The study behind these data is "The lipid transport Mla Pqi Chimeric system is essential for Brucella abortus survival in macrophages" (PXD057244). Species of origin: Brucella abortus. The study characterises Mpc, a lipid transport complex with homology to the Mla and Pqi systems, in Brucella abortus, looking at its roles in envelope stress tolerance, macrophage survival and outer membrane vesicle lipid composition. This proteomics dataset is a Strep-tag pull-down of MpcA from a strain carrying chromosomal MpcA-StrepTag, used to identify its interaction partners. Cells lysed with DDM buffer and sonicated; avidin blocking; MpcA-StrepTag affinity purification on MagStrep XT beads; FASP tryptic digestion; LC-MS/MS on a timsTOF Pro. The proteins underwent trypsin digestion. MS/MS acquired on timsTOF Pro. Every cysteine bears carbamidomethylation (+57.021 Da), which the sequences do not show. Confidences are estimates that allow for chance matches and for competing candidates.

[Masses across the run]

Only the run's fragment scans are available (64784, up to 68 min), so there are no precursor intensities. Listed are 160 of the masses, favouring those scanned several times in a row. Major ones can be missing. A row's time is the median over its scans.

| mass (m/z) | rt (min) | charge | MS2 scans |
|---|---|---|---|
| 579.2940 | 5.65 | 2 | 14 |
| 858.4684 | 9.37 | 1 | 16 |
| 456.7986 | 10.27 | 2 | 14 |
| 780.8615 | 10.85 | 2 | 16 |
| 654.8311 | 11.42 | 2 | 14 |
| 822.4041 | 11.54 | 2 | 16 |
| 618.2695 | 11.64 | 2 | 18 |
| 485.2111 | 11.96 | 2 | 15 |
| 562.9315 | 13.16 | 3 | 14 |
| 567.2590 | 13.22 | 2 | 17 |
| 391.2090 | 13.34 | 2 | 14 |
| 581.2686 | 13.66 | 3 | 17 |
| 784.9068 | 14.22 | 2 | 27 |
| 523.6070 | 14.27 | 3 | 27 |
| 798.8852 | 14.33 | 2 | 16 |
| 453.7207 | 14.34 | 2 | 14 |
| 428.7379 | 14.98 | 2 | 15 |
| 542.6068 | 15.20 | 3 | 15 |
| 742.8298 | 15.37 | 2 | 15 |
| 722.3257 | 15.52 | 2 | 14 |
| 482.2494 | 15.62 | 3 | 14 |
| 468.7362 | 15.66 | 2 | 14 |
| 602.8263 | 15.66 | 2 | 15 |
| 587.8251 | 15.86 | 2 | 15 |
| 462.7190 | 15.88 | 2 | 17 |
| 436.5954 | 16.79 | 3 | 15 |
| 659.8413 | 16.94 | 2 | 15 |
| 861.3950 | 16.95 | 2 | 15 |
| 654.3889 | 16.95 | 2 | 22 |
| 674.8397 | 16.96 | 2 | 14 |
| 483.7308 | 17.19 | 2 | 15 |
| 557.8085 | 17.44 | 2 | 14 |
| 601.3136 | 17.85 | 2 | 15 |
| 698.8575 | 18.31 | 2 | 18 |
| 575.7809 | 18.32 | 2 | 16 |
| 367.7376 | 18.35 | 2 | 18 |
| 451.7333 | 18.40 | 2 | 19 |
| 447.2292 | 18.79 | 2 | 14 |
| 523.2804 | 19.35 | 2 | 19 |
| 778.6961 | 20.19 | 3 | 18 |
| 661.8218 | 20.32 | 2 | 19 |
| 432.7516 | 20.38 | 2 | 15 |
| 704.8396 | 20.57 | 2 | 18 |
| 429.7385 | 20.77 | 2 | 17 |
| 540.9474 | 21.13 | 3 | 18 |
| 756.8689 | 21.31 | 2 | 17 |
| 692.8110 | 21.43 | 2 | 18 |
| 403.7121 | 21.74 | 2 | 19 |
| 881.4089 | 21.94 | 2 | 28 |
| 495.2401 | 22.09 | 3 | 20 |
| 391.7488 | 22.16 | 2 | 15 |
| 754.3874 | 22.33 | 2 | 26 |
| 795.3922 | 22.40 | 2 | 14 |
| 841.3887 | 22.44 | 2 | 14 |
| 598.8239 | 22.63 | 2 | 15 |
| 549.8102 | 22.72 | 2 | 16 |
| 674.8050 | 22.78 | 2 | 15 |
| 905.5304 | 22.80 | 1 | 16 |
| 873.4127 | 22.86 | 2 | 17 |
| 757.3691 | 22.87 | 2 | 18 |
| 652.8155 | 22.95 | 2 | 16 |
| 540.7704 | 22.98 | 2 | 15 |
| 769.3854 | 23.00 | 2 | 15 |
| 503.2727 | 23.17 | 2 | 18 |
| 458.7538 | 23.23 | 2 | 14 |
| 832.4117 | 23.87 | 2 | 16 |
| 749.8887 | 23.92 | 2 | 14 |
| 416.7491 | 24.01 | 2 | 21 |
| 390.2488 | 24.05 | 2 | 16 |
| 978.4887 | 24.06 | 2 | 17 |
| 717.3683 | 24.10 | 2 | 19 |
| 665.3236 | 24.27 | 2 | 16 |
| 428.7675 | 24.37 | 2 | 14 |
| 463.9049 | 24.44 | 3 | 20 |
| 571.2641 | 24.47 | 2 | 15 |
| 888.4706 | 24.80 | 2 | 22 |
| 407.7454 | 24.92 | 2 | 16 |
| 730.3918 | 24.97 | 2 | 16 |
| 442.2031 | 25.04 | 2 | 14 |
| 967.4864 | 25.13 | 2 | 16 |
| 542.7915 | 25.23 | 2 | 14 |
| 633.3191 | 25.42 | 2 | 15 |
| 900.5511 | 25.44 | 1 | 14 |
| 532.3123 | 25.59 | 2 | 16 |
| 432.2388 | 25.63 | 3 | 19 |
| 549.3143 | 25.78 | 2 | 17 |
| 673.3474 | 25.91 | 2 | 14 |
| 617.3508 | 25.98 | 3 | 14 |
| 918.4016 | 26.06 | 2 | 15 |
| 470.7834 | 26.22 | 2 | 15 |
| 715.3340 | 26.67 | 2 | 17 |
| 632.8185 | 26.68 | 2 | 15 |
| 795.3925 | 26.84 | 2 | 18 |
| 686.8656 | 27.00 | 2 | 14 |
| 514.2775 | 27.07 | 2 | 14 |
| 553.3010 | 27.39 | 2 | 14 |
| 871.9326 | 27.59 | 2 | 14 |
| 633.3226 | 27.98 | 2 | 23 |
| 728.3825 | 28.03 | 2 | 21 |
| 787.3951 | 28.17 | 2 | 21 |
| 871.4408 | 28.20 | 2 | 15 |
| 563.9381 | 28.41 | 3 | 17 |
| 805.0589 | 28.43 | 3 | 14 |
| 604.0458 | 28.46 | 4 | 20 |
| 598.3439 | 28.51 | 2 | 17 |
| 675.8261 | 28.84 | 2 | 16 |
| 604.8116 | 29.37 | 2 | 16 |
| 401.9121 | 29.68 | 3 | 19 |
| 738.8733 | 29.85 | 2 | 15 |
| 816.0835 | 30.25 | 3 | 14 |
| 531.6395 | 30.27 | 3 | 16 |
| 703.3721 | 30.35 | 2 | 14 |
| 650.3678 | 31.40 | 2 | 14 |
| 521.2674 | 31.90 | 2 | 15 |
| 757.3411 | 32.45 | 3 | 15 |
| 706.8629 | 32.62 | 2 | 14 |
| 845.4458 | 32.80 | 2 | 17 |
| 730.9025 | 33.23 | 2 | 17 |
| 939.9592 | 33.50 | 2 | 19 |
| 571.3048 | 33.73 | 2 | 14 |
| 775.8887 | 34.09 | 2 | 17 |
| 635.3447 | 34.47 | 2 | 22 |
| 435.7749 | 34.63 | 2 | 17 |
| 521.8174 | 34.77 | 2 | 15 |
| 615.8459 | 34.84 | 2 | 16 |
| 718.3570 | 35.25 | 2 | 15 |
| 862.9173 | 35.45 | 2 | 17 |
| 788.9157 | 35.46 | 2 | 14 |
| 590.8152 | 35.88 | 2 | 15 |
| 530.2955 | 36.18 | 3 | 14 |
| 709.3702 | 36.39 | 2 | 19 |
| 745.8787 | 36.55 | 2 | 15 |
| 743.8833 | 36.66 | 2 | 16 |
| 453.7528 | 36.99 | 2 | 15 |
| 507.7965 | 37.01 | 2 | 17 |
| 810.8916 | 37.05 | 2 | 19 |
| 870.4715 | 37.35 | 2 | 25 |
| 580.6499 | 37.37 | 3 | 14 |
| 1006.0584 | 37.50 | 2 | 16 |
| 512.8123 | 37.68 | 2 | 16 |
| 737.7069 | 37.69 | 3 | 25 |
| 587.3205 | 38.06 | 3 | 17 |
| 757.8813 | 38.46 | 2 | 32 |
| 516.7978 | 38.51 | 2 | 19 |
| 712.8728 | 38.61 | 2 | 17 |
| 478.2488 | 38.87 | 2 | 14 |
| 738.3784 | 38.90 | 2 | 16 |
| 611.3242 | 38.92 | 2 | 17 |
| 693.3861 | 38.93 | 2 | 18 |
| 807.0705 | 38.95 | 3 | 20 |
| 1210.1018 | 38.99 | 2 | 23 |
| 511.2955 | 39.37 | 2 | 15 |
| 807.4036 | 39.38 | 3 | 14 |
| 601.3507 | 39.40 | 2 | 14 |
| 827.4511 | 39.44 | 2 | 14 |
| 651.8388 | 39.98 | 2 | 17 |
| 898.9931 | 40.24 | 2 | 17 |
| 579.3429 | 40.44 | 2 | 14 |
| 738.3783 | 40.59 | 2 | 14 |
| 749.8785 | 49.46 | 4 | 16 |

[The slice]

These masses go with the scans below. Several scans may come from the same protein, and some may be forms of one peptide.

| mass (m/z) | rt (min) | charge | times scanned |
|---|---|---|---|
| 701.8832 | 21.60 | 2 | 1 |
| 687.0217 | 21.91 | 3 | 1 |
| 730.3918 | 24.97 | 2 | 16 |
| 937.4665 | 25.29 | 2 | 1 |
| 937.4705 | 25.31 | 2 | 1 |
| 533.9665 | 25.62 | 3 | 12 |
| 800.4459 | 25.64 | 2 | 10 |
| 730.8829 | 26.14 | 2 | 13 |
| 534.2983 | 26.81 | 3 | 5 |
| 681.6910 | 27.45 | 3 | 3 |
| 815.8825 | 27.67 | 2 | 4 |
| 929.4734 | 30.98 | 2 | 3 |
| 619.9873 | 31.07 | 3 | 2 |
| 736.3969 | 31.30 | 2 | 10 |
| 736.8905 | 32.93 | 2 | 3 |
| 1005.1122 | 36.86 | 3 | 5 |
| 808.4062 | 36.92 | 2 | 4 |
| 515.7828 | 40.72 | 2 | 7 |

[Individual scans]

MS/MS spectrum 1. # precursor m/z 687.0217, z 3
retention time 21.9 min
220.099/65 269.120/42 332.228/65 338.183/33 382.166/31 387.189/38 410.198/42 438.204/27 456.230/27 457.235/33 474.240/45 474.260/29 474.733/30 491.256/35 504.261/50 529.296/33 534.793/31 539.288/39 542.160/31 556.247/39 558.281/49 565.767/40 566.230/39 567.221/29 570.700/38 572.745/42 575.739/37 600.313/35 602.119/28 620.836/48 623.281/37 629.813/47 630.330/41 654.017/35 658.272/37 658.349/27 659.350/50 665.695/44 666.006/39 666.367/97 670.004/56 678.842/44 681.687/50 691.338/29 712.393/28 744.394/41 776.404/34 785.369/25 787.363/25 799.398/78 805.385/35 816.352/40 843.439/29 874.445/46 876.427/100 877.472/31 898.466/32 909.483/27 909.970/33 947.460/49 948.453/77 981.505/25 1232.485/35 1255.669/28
Hits:
1. NKAEEINVTIAAM(+15.99)PNDKGK (confidence 90%)
Peak labels: 332.228 is y3, 474.240 is y9++, 491.256 is b9-H2O++, 658.349 is y6, 678.842 is y13-H2O++, 712.393 is y14-CH4SO++, 744.394 is y14++, 787.363 is y7-H2O, 799.398 is b7, 805.385 is y7, 876.427 is y8, 898.466 is b8, 947.460 is y9, 948.453 is b18-NH3++, 981.505 is b9-H2O

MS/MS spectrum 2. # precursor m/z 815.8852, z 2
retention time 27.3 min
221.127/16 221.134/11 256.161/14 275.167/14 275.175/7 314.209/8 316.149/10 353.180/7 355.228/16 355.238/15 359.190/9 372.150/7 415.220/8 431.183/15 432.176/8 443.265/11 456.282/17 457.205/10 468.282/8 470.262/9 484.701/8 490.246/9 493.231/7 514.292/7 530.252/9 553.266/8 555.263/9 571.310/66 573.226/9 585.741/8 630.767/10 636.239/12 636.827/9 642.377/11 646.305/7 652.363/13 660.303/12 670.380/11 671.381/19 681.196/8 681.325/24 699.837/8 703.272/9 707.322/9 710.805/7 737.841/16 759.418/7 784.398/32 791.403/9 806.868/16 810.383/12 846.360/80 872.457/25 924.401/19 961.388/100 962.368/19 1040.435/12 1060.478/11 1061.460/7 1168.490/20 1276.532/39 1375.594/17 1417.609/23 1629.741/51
Hits:
1. GVVVTDVDPDSDAADR (confidence 90%)
Peak labels: 316.149 is VTD internal, 355.238 is b4, 415.220 is VVTD internal, 456.282 is b5, 571.310 is b6, 652.363 is b7-H2O, 670.380 is b7, 737.841 is y14++, 806.868 is prec-H2O++, 846.360 is y8, 961.388 is y9, 1276.532 is y12, 1375.594 is y13

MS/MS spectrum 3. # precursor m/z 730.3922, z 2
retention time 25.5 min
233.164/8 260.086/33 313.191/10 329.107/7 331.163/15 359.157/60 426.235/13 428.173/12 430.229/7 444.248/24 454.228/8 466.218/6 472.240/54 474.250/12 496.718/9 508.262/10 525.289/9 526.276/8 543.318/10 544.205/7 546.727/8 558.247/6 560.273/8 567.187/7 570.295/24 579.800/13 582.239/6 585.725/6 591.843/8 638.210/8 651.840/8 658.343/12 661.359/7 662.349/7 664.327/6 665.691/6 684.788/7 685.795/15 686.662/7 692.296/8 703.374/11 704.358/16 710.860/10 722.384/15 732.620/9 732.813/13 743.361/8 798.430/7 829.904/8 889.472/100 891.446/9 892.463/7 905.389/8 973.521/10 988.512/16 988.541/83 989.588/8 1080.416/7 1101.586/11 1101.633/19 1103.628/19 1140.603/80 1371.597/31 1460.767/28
Hits:
1. SGDVIVSVNNQTVK (confidence 90%)
Peak labels: 260.086 is b3, 331.163 is a4, 359.157 is b4, 444.248 is a5, 454.228 is b5-H2O, 472.240 is b5, 591.843 is y11-H2O++, 658.343 is b7, 703.374 is y6, 889.472 is y8, 988.541 is y9, 1101.633 is y10

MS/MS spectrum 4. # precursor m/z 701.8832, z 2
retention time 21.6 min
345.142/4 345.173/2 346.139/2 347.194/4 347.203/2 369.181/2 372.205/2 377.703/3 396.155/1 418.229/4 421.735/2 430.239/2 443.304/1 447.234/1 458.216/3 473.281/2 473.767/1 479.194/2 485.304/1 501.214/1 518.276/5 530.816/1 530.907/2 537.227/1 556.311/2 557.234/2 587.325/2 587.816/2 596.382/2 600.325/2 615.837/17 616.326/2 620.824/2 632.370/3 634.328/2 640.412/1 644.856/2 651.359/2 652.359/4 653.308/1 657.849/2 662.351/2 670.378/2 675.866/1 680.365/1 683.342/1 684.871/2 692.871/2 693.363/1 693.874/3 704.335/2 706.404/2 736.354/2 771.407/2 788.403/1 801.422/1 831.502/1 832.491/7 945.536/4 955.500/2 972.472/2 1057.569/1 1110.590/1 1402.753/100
Hits:
1. TAGDINKAITAAEK (confidence 99%)
Peak labels: 345.142 is b4, 347.194 is y3, 418.229 is y4, 458.216 is b5, 587.325 is y11++, 615.837 is y12++, 632.370 is y6, 651.359 is y13++, 683.342 is b7-NH3, 692.871 is prec-H2O++, 693.363 is prec-NH3++, 771.407 is b8, 831.502 is y8, 945.536 is y9, 1110.590 is b12-NH3, 1402.753 is prec

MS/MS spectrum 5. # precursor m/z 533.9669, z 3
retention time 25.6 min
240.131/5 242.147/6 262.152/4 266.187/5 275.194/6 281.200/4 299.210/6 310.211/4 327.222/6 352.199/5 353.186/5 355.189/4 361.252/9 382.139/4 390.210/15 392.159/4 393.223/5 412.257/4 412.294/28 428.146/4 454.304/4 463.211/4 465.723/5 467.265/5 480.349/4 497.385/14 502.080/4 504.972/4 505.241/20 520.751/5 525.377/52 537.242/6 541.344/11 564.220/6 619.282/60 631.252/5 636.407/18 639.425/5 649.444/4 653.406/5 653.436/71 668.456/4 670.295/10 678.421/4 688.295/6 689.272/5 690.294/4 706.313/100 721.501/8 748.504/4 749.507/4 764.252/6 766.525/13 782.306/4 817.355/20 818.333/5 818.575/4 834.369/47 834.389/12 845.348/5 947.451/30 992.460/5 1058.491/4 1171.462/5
Hits:
1. KAVLLQLQSNDQSR (confidence 99%)
Peak labels: 262.152 is y2, 281.200 is b3-H2O, 299.210 is b3, 327.222 is b6++, 390.210 is y3, 412.294 is b4, 454.304 is VLLQ internal, 465.723 is y8-NH3++, 497.385 is a5, 505.241 is y4, 525.377 is b5, 619.282 is y5, 636.407 is b6-NH3, 653.436 is b6, 688.295 is y6-H2O, 706.313 is y6, 748.504 is b7-H2O, 766.525 is b7, 834.369 is y7, 947.451 is y8, 1058.491 is y9-NH3

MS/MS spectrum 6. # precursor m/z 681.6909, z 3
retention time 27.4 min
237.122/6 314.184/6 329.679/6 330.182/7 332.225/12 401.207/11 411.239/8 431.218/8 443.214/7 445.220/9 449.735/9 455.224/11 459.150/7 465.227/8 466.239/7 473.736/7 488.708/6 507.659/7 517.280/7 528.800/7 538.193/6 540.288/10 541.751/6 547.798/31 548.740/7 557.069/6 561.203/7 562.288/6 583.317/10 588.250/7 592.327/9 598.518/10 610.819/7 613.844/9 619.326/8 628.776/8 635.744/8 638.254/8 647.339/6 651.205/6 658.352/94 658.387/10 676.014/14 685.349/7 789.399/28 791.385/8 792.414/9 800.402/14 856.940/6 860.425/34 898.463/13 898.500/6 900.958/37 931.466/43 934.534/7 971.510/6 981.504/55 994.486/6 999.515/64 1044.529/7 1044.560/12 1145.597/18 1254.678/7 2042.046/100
Against scan 1, this peptide measures about 15.99 Da lighter. The peaks in common include scan 1's b8, y3 and y6. Shifted by that mass, divided by the ion's charge: that scan's y7 to 789.399, y8 to 860.425, y9 to 931.466, y9++ to 466.239.
Hits:
1. NKAEEINVTIAAMPNDKGK (confidence 99%)
Peak labels: 314.184 is b3, 329.679 is y6++, 332.225 is y3, 443.214 is AEEI internal, 449.735 is b8++, 455.224 is PNDK internal, 466.239 is y9++, 547.798 is b10-H2O++, 583.317 is b11-H2O++, 592.327 is b11++, 619.326 is b12-NH3++, 658.352 is y6, 676.014 is prec-NH3+++, 685.349 is b6, 789.399 is y7, 792.414 is y15-NH3++, 856.940 is y16-NH3++, 860.425 is y8, 898.463 is b8, 900.958 is y17++, 931.466 is y9, 971.510 is a9, 981.504 is b9-H2O, 999.515 is b9, 1044.560 is y10, 1145.597 is y11, 1254.678 is b12

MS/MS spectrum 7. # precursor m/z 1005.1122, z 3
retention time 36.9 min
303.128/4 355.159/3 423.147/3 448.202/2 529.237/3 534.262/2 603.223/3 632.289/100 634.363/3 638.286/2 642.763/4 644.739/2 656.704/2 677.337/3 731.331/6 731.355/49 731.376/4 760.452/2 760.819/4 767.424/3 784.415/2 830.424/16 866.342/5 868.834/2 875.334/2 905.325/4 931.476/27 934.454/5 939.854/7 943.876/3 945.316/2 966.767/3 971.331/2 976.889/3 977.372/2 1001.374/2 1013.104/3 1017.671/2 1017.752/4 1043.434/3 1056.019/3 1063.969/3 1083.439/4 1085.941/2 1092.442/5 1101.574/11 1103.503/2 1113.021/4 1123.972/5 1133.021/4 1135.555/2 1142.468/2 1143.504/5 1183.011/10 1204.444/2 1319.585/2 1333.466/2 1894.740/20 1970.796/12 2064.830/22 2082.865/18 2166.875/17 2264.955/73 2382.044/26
Hits:
1. SGSQSNDNDGGQGETLDSYGLTVVPSEDGK (confidence 90%)
Peak labels: 303.128 is SQS internal, 423.147 is DSYG internal, 448.202 is y4, 632.289 is y6, 731.355 is y7, 830.424 is y8, 905.325 is b9, 931.476 is y9, 945.316 is b10-NH3, 1101.574 is y11, 1103.503 is y22-H2O++, 1204.444 is b13, 1333.466 is b14, 1894.740 is b19-H2O, 2064.830 is b21-H2O, 2082.865 is b21, 2166.875 is b22-NH3, 2264.955 is b23-H2O, 2382.044 is b24

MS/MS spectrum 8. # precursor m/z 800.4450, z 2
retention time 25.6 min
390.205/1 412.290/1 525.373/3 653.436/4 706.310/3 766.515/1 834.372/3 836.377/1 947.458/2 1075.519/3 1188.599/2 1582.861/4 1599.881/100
The same neutral mass as scan 5, in a different charge state and at about the same time. Recurring here: scan 5's b4, b5, b6, b7, y3, y6, y7 and y8.
Hits:
1. KAVLLQLQSNDQSR (confidence 90%)
Peak labels: 390.205 is y3, 412.290 is b4, 525.373 is b5, 653.436 is b6, 706.310 is y6, 766.515 is b7, 834.372 is y7, 947.458 is y8, 1075.519 is y9, 1188.599 is y10, 1599.881 is prec

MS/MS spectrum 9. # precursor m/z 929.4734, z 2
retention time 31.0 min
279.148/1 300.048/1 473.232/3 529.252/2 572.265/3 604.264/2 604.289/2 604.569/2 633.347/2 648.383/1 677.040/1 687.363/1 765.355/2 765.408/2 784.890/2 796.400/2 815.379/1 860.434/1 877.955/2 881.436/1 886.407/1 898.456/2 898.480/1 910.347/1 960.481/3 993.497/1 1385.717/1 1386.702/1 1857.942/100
Against scan 6, the neutral mass is about 185.12 Da lighter. Recurring here: that scan's b8. Moved by the same mass: scan 6's y6 to 473.232 (y4 here), y11 to 960.481 (y9 here).
Hits:
1. NKAEEINVTIAAMPNDK (confidence 90%)
Peak labels: 473.232 is y4, 572.265 is b5, 604.264 is y5, 881.436 is b8-NH3, 898.456 is b8, 960.481 is y9, 1385.717 is b13

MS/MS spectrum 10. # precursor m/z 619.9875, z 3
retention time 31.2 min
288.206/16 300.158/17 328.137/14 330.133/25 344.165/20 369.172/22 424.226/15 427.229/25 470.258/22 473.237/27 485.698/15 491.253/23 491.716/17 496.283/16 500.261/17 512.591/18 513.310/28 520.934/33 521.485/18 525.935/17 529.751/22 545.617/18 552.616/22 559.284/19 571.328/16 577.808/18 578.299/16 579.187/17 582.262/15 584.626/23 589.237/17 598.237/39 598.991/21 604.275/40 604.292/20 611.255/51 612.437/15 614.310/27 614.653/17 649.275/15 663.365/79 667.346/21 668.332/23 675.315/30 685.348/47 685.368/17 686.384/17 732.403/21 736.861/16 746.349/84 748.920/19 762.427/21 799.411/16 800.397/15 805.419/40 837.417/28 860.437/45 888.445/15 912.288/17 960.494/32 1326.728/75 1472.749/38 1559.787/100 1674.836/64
Same neutral mass as scan 9, in a different charge state and at about the same time. The peaks in common include scan 9's y4, y5 and y9.
Hits:
1. NKAEEINVTIAAMPNDK (confidence 90%)
Peak labels: 473.237 is y4, 491.253 is b9-H2O++, 500.261 is b9++, 578.299 is y11-H2O++, 604.275 is y5, 614.310 is prec-NH3+++, 667.346 is b6-H2O, 668.332 is b6-NH3, 675.315 is y6, 685.348 is b6, 746.349 is y7, 799.411 is y15-H2O++, 960.494 is y9

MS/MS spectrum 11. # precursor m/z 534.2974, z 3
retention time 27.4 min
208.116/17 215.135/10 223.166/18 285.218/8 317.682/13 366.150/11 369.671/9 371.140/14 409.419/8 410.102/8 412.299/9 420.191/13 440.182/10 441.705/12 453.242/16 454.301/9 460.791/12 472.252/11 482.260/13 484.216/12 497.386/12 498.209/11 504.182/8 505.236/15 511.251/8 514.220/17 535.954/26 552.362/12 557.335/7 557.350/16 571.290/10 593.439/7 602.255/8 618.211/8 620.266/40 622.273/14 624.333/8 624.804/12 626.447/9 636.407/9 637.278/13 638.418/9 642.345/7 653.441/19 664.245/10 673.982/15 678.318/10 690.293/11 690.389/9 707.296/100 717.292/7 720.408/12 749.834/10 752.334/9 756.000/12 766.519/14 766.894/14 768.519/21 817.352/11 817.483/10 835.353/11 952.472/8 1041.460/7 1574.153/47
Compared with scan 5, the neutral mass is about 0.99 Da heavier. Shared peaks include that scan's b4, b6, b7 and y4. Moved by the same mass: scan 5's y5 to 620.266, y6 to 707.296, y7 to 835.353.
Hits:
1. KAVLLQLQSN(+0.98)DQSR (confidence 90%)
Peak labels: 412.299 is b4, 454.301 is VLLQ internal, 505.236 is y4, 602.255 is y5-H2O, 620.266 is y5, 636.407 is b6-NH3, 653.441 is b6, 707.296 is y6, 766.519 is b7, 817.352 is y7-H2O, 835.353 is y7

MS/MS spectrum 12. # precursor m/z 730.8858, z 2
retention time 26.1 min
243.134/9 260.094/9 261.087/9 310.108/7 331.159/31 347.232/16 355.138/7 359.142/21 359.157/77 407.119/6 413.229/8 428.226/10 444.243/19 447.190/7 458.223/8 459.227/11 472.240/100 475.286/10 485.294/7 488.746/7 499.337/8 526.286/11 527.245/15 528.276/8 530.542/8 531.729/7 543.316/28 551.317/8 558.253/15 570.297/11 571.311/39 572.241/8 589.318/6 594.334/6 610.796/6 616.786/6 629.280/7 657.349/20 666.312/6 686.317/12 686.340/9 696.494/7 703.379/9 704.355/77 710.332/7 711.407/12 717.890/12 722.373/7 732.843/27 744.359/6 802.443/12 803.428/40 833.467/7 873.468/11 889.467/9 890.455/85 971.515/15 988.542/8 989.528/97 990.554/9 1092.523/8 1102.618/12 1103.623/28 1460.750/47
Against scan 3, this peptide measures about 0.99 Da heavier. Recurring here: that scan's b4 and b5. Shifted by that mass: that scan's y6 to 704.355, y8 to 890.455, y9 to 989.528, y10 to 1102.618.
Hits:
1. SGDVIVSVNN(+0.98)QTVK (confidence 50%)
2. SGDVIVSVN(+0.98)NQTVK (confidence 45%)
The fragments leave the site open.
Peak labels for the first candidate: 331.159 is a4, 347.232 is y3, 359.157 is b4, 444.243 is a5, 472.240 is b5, 475.286 is y4, 543.316 is a6, 571.311 is b6, 686.340 is y6-H2O, 704.355 is y6, 722.373 is prec-NH3++, 803.428 is y7, 890.455 is y8, 971.515 is y9-H2O, 989.528 is y9, 1102.618 is y10

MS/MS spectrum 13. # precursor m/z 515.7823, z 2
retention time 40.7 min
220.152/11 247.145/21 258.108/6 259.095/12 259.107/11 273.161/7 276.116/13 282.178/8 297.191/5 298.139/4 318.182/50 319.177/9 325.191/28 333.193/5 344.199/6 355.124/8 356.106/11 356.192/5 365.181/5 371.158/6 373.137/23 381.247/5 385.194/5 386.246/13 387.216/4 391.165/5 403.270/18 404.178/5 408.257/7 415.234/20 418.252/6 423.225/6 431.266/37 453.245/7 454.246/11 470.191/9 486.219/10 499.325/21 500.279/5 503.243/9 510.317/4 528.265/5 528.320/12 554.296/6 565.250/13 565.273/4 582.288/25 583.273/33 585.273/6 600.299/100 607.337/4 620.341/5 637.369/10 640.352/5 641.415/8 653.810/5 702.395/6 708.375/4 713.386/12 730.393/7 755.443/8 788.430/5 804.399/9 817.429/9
Hits:
1. FVALPINQE (confidence 99%)
Peak labels: 247.145 is b2, 258.108 is y2-H2O, 259.095 is y2-NH3, 276.116 is y2, 318.182 is b3, 325.191 is PIN internal, 356.192 is INQ internal, 373.137 is y3-NH3, 381.247 is VALP internal, 403.270 is a4, 431.266 is b4, 453.245 is PINQ internal, 486.219 is y4-NH3, 503.243 is y4, 510.317 is b5-H2O, 528.320 is b5, 582.288 is y5-H2O, 583.273 is y5-NH3, 600.299 is y5, 713.386 is y6, 755.443 is b7

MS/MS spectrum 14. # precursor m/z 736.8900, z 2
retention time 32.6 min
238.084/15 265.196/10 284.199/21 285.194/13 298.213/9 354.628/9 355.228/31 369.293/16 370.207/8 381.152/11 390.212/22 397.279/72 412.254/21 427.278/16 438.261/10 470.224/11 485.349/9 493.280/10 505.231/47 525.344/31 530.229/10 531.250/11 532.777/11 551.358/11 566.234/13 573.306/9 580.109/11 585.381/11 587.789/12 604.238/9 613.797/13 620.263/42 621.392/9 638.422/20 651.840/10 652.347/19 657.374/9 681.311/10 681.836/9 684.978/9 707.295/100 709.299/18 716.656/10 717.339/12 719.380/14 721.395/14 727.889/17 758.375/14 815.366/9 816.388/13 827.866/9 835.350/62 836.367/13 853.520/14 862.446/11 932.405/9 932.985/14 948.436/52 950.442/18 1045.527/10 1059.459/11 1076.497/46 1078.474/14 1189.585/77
Relative to scan 11, this peptide measures about 128.10 Da lighter. Recurring here: that scan's y4, y5, y6 and y7. Moved by the same mass: that scan's b4 to 284.199 (b3 here), b6 to 525.344 (b5 here), b7 to 638.422 (b6 here).
Hits:
1. AVLLQLQSN(+0.98)DQSR (confidence 99%)
Peak labels: 284.199 is b3, 370.207 is QLQ internal, 390.212 is y3, 397.279 is b4, 505.231 is y4, 525.344 is b5, 530.229 is y9-NH3++, 620.263 is y5, 621.392 is b6-NH3, 638.422 is b6, 651.840 is y11++, 707.295 is y6, 727.889 is prec-H2O++, 835.350 is y7, 853.520 is b8, 948.436 is y8, 1059.459 is y9-NH3, 1076.497 is y9, 1189.585 is y10

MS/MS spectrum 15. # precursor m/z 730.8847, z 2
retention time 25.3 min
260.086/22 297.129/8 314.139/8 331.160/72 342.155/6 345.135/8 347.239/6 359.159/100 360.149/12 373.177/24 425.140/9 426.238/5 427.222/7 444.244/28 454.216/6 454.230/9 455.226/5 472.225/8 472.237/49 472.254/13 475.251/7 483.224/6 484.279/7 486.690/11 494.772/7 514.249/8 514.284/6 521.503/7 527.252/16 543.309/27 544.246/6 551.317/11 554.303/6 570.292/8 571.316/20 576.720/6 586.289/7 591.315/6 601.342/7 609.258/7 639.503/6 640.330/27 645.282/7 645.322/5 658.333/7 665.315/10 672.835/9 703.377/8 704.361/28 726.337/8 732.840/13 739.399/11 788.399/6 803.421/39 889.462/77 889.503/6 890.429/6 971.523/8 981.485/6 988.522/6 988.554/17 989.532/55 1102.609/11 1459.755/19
Hits:
1. SGDVIVSVNN(+0.98)QTVK (confidence 40%)
2. SGDVIVSVN(+0.98)NQTVK (confidence 30%)
3. SGDVIVSVNNQ(+0.98)TVK (confidence 15%)
The fragments leave the site open.
Peak labels for the first candidate: 260.086 is b3, 331.160 is a4, 359.159 is b4, 444.244 is a5, 454.230 is b5-H2O, 472.237 is b5, 543.309 is a6, 571.316 is b6, 601.342 is y11++, 640.330 is b7-H2O, 658.333 is b7, 704.361 is y6, 739.399 is b8-H2O, 803.421 is y7, 971.523 is y9-H2O, 989.532 is y9, 1102.609 is y10

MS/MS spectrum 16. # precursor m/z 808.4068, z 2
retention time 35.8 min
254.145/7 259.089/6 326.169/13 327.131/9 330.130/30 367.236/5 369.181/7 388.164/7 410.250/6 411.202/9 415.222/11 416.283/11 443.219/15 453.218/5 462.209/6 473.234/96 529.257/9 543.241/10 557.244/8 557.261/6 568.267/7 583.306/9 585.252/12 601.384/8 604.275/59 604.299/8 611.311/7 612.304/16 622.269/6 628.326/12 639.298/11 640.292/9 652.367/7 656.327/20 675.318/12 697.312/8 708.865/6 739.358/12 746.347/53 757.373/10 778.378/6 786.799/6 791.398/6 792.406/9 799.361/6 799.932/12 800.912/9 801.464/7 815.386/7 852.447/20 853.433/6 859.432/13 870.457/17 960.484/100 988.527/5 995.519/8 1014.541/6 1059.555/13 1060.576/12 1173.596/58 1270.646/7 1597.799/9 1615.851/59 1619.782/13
Against scan 9, the neutral mass is about 242.13 Da lighter. Recurring here: scan 9's y4, y5 and y9. Shifted by that mass: scan 9's b5 to 330.130 (b3 here), b8 to 656.327 (b6 here).
Hits:
1. AEEINVTIAAMPNDK (confidence 99%)
Peak labels: 327.131 is PND internal, 330.130 is b3, 415.222 is a4, 443.219 is b4, 473.234 is y4, 557.261 is b5, 604.275 is y5, 639.298 is b6-NH3, 656.327 is b6, 675.318 is y6, 739.358 is b7-H2O, 746.347 is y7, 757.373 is b7, 852.447 is b8-H2O, 853.433 is b8-NH3, 859.432 is y8, 870.457 is b8, 960.484 is y9, 995.519 is b10-NH3, 1059.555 is y10, 1173.596 is y11

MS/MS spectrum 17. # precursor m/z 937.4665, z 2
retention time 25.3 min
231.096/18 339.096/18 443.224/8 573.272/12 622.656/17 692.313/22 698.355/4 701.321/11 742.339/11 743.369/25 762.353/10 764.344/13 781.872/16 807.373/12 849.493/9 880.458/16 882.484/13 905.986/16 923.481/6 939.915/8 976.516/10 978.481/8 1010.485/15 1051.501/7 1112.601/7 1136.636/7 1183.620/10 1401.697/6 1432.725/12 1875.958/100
Hits:
1. NKAEEINVTIAAM(+15.99)PNDK (confidence 90%)
Peak labels: 443.224 is b4, 762.353 is y7, 880.458 is y16++, 1112.601 is b10, 1183.620 is b11, 1401.697 is b13

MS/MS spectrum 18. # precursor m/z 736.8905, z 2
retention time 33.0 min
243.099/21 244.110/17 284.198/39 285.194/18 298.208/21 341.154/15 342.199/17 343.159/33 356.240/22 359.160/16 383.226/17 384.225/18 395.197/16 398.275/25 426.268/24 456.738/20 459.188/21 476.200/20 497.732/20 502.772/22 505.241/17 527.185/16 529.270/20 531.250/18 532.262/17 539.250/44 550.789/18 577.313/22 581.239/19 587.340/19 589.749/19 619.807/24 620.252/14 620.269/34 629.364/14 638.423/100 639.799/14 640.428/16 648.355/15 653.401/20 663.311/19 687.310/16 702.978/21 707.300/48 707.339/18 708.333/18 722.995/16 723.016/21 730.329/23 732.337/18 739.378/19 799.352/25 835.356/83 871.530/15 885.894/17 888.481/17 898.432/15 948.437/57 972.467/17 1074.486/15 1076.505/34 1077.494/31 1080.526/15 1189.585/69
The same precursor as scan 14 and at about the same time. Recurring here: scan 14's b6, y4, y5, y6, y7, y8, y9 and y10.
Hits:
1. AVLLQLQSN(+0.98)DQSR (confidence 95%)
Peak labels: 284.198 is b3, 505.241 is y4, 620.269 is y5, 638.423 is b6, 707.300 is y6, 835.356 is y7, 948.437 is y8, 1076.505 is y9, 1189.585 is y10

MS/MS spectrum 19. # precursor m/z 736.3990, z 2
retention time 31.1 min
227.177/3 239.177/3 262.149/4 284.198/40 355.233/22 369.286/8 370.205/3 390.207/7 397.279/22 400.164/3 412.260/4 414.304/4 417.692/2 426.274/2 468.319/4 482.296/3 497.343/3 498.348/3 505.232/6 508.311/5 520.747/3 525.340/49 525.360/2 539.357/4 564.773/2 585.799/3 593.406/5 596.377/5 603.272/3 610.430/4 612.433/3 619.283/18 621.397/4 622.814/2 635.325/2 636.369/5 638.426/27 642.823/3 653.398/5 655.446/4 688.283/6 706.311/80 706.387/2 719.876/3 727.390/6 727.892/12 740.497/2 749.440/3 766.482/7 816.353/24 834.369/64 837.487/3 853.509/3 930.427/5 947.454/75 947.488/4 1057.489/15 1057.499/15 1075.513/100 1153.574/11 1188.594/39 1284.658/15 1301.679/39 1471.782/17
Relative to scan 14, the neutral mass is about 0.98 Da lighter. Recurring here: that scan's b3, b4, b5, b6, b8, y3 and y4. Shifted by that mass: scan 14's y5 to 619.283, y6 to 706.311, y7 to 834.369, y8 to 947.454, y9 to 1075.513.
Hits:
1. AVLLQLQSNDQSR (confidence 99%)
Peak labels: 227.177 is LL internal, 262.149 is y2, 284.198 is b3, 355.233 is LLQ internal, 369.286 is a4, 390.207 is y3, 397.279 is b4, 417.692 is y7++, 468.319 is LLQL internal, 497.343 is a5, 505.232 is y4, 508.311 is b5-NH3, 525.340 is b5, 585.799 is y10-H2O++, 610.430 is a6, 619.283 is y5, 621.397 is b6-NH3, 638.426 is b6, 642.823 is y11-NH3++, 706.311 is y6, 727.390 is prec-H2O++, 727.892 is prec-NH3++, 766.482 is b7, 816.353 is y7-H2O, 834.369 is y7, 853.509 is b8, 930.427 is y8-NH3, 947.454 is y8, 1057.499 is y9-H2O, 1075.513 is y9, 1188.594 is y10, 1284.658 is y11-NH3, 1301.679 is y11, 1471.782 is prec

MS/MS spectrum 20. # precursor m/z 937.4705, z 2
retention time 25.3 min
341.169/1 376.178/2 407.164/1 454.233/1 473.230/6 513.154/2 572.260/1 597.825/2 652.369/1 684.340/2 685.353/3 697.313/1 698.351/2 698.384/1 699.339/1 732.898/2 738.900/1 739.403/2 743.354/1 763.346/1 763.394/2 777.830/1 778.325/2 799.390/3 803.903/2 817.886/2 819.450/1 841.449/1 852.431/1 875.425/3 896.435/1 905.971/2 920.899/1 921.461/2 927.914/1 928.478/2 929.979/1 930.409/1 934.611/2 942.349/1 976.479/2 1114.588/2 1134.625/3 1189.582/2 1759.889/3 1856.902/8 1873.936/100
Compared with scan 10, this peptide measures about 15.99 Da heavier. The peaks in common include scan 10's b6 and y4. Moved by the same mass: that scan's y9 to 976.479.
Hits:
1. NKAEEINVTIAAM(+15.99)PNDK (confidence 90%)
Peak labels: 376.178 is y3, 473.230 is y4, 572.260 is b5, 685.353 is b6, 799.390 is b7, 875.425 is y8, 928.478 is prec-H2O++, 976.479 is y9, 1189.582 is y11, 1759.889 is y16

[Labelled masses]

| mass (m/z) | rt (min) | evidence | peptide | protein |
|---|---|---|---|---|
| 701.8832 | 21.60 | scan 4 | TAGDINKAITAAEK | htrA |
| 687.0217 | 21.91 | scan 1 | NKAEEINVTIAAM(+15.99)PNDKGK | htrA |
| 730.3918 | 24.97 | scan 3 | SGDVIVSVNNQTVK | htrA |
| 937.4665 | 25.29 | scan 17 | NKAEEINVTIAAM(+15.99)PNDK | htrA |
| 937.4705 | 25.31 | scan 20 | NKAEEINVTIAAM(+15.99)PNDK | htrA |
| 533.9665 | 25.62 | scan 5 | KAVLLQLQSNDQSR | htrA |
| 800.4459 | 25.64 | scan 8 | KAVLLQLQSNDQSR | htrA |
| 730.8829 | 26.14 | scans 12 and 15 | SGDVIVSVNN(+0.98)QTVK (site uncertain) | htrA |
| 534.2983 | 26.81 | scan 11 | KAVLLQLQSN(+0.98)DQSR | htrA |
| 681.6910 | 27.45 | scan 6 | NKAEEINVTIAAMPNDKGK | htrA |
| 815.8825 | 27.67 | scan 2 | GVVVTDVDPDSDAADR | htrA |
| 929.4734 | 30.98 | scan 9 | NKAEEINVTIAAMPNDK | htrA |
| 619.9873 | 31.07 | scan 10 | NKAEEINVTIAAMPNDK | htrA |
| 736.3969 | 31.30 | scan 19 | AVLLQLQSNDQSR | htrA |
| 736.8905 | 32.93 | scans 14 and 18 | AVLLQLQSN(+0.98)DQSR | htrA |
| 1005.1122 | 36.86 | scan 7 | SGSQSNDNDGGQGETLDSYGLTVVPSEDGK | htrA |
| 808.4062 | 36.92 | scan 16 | AEEINVTIAAMPNDK | htrA |
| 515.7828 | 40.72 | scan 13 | FVALPINQE | htrA |

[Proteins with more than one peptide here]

- Scans 1, 2, 3, 4, 5, 6, 7, 8, 9, 10, 11, 12, 13, 14, 15, 16, 17, 18, 19 and 20: 10 peptides of Probable periplasmic serine endoprotease DegP-like (htrA, P0C114). These scans cover residues 392-456, 460-487 and 491-513 of its 513 residues.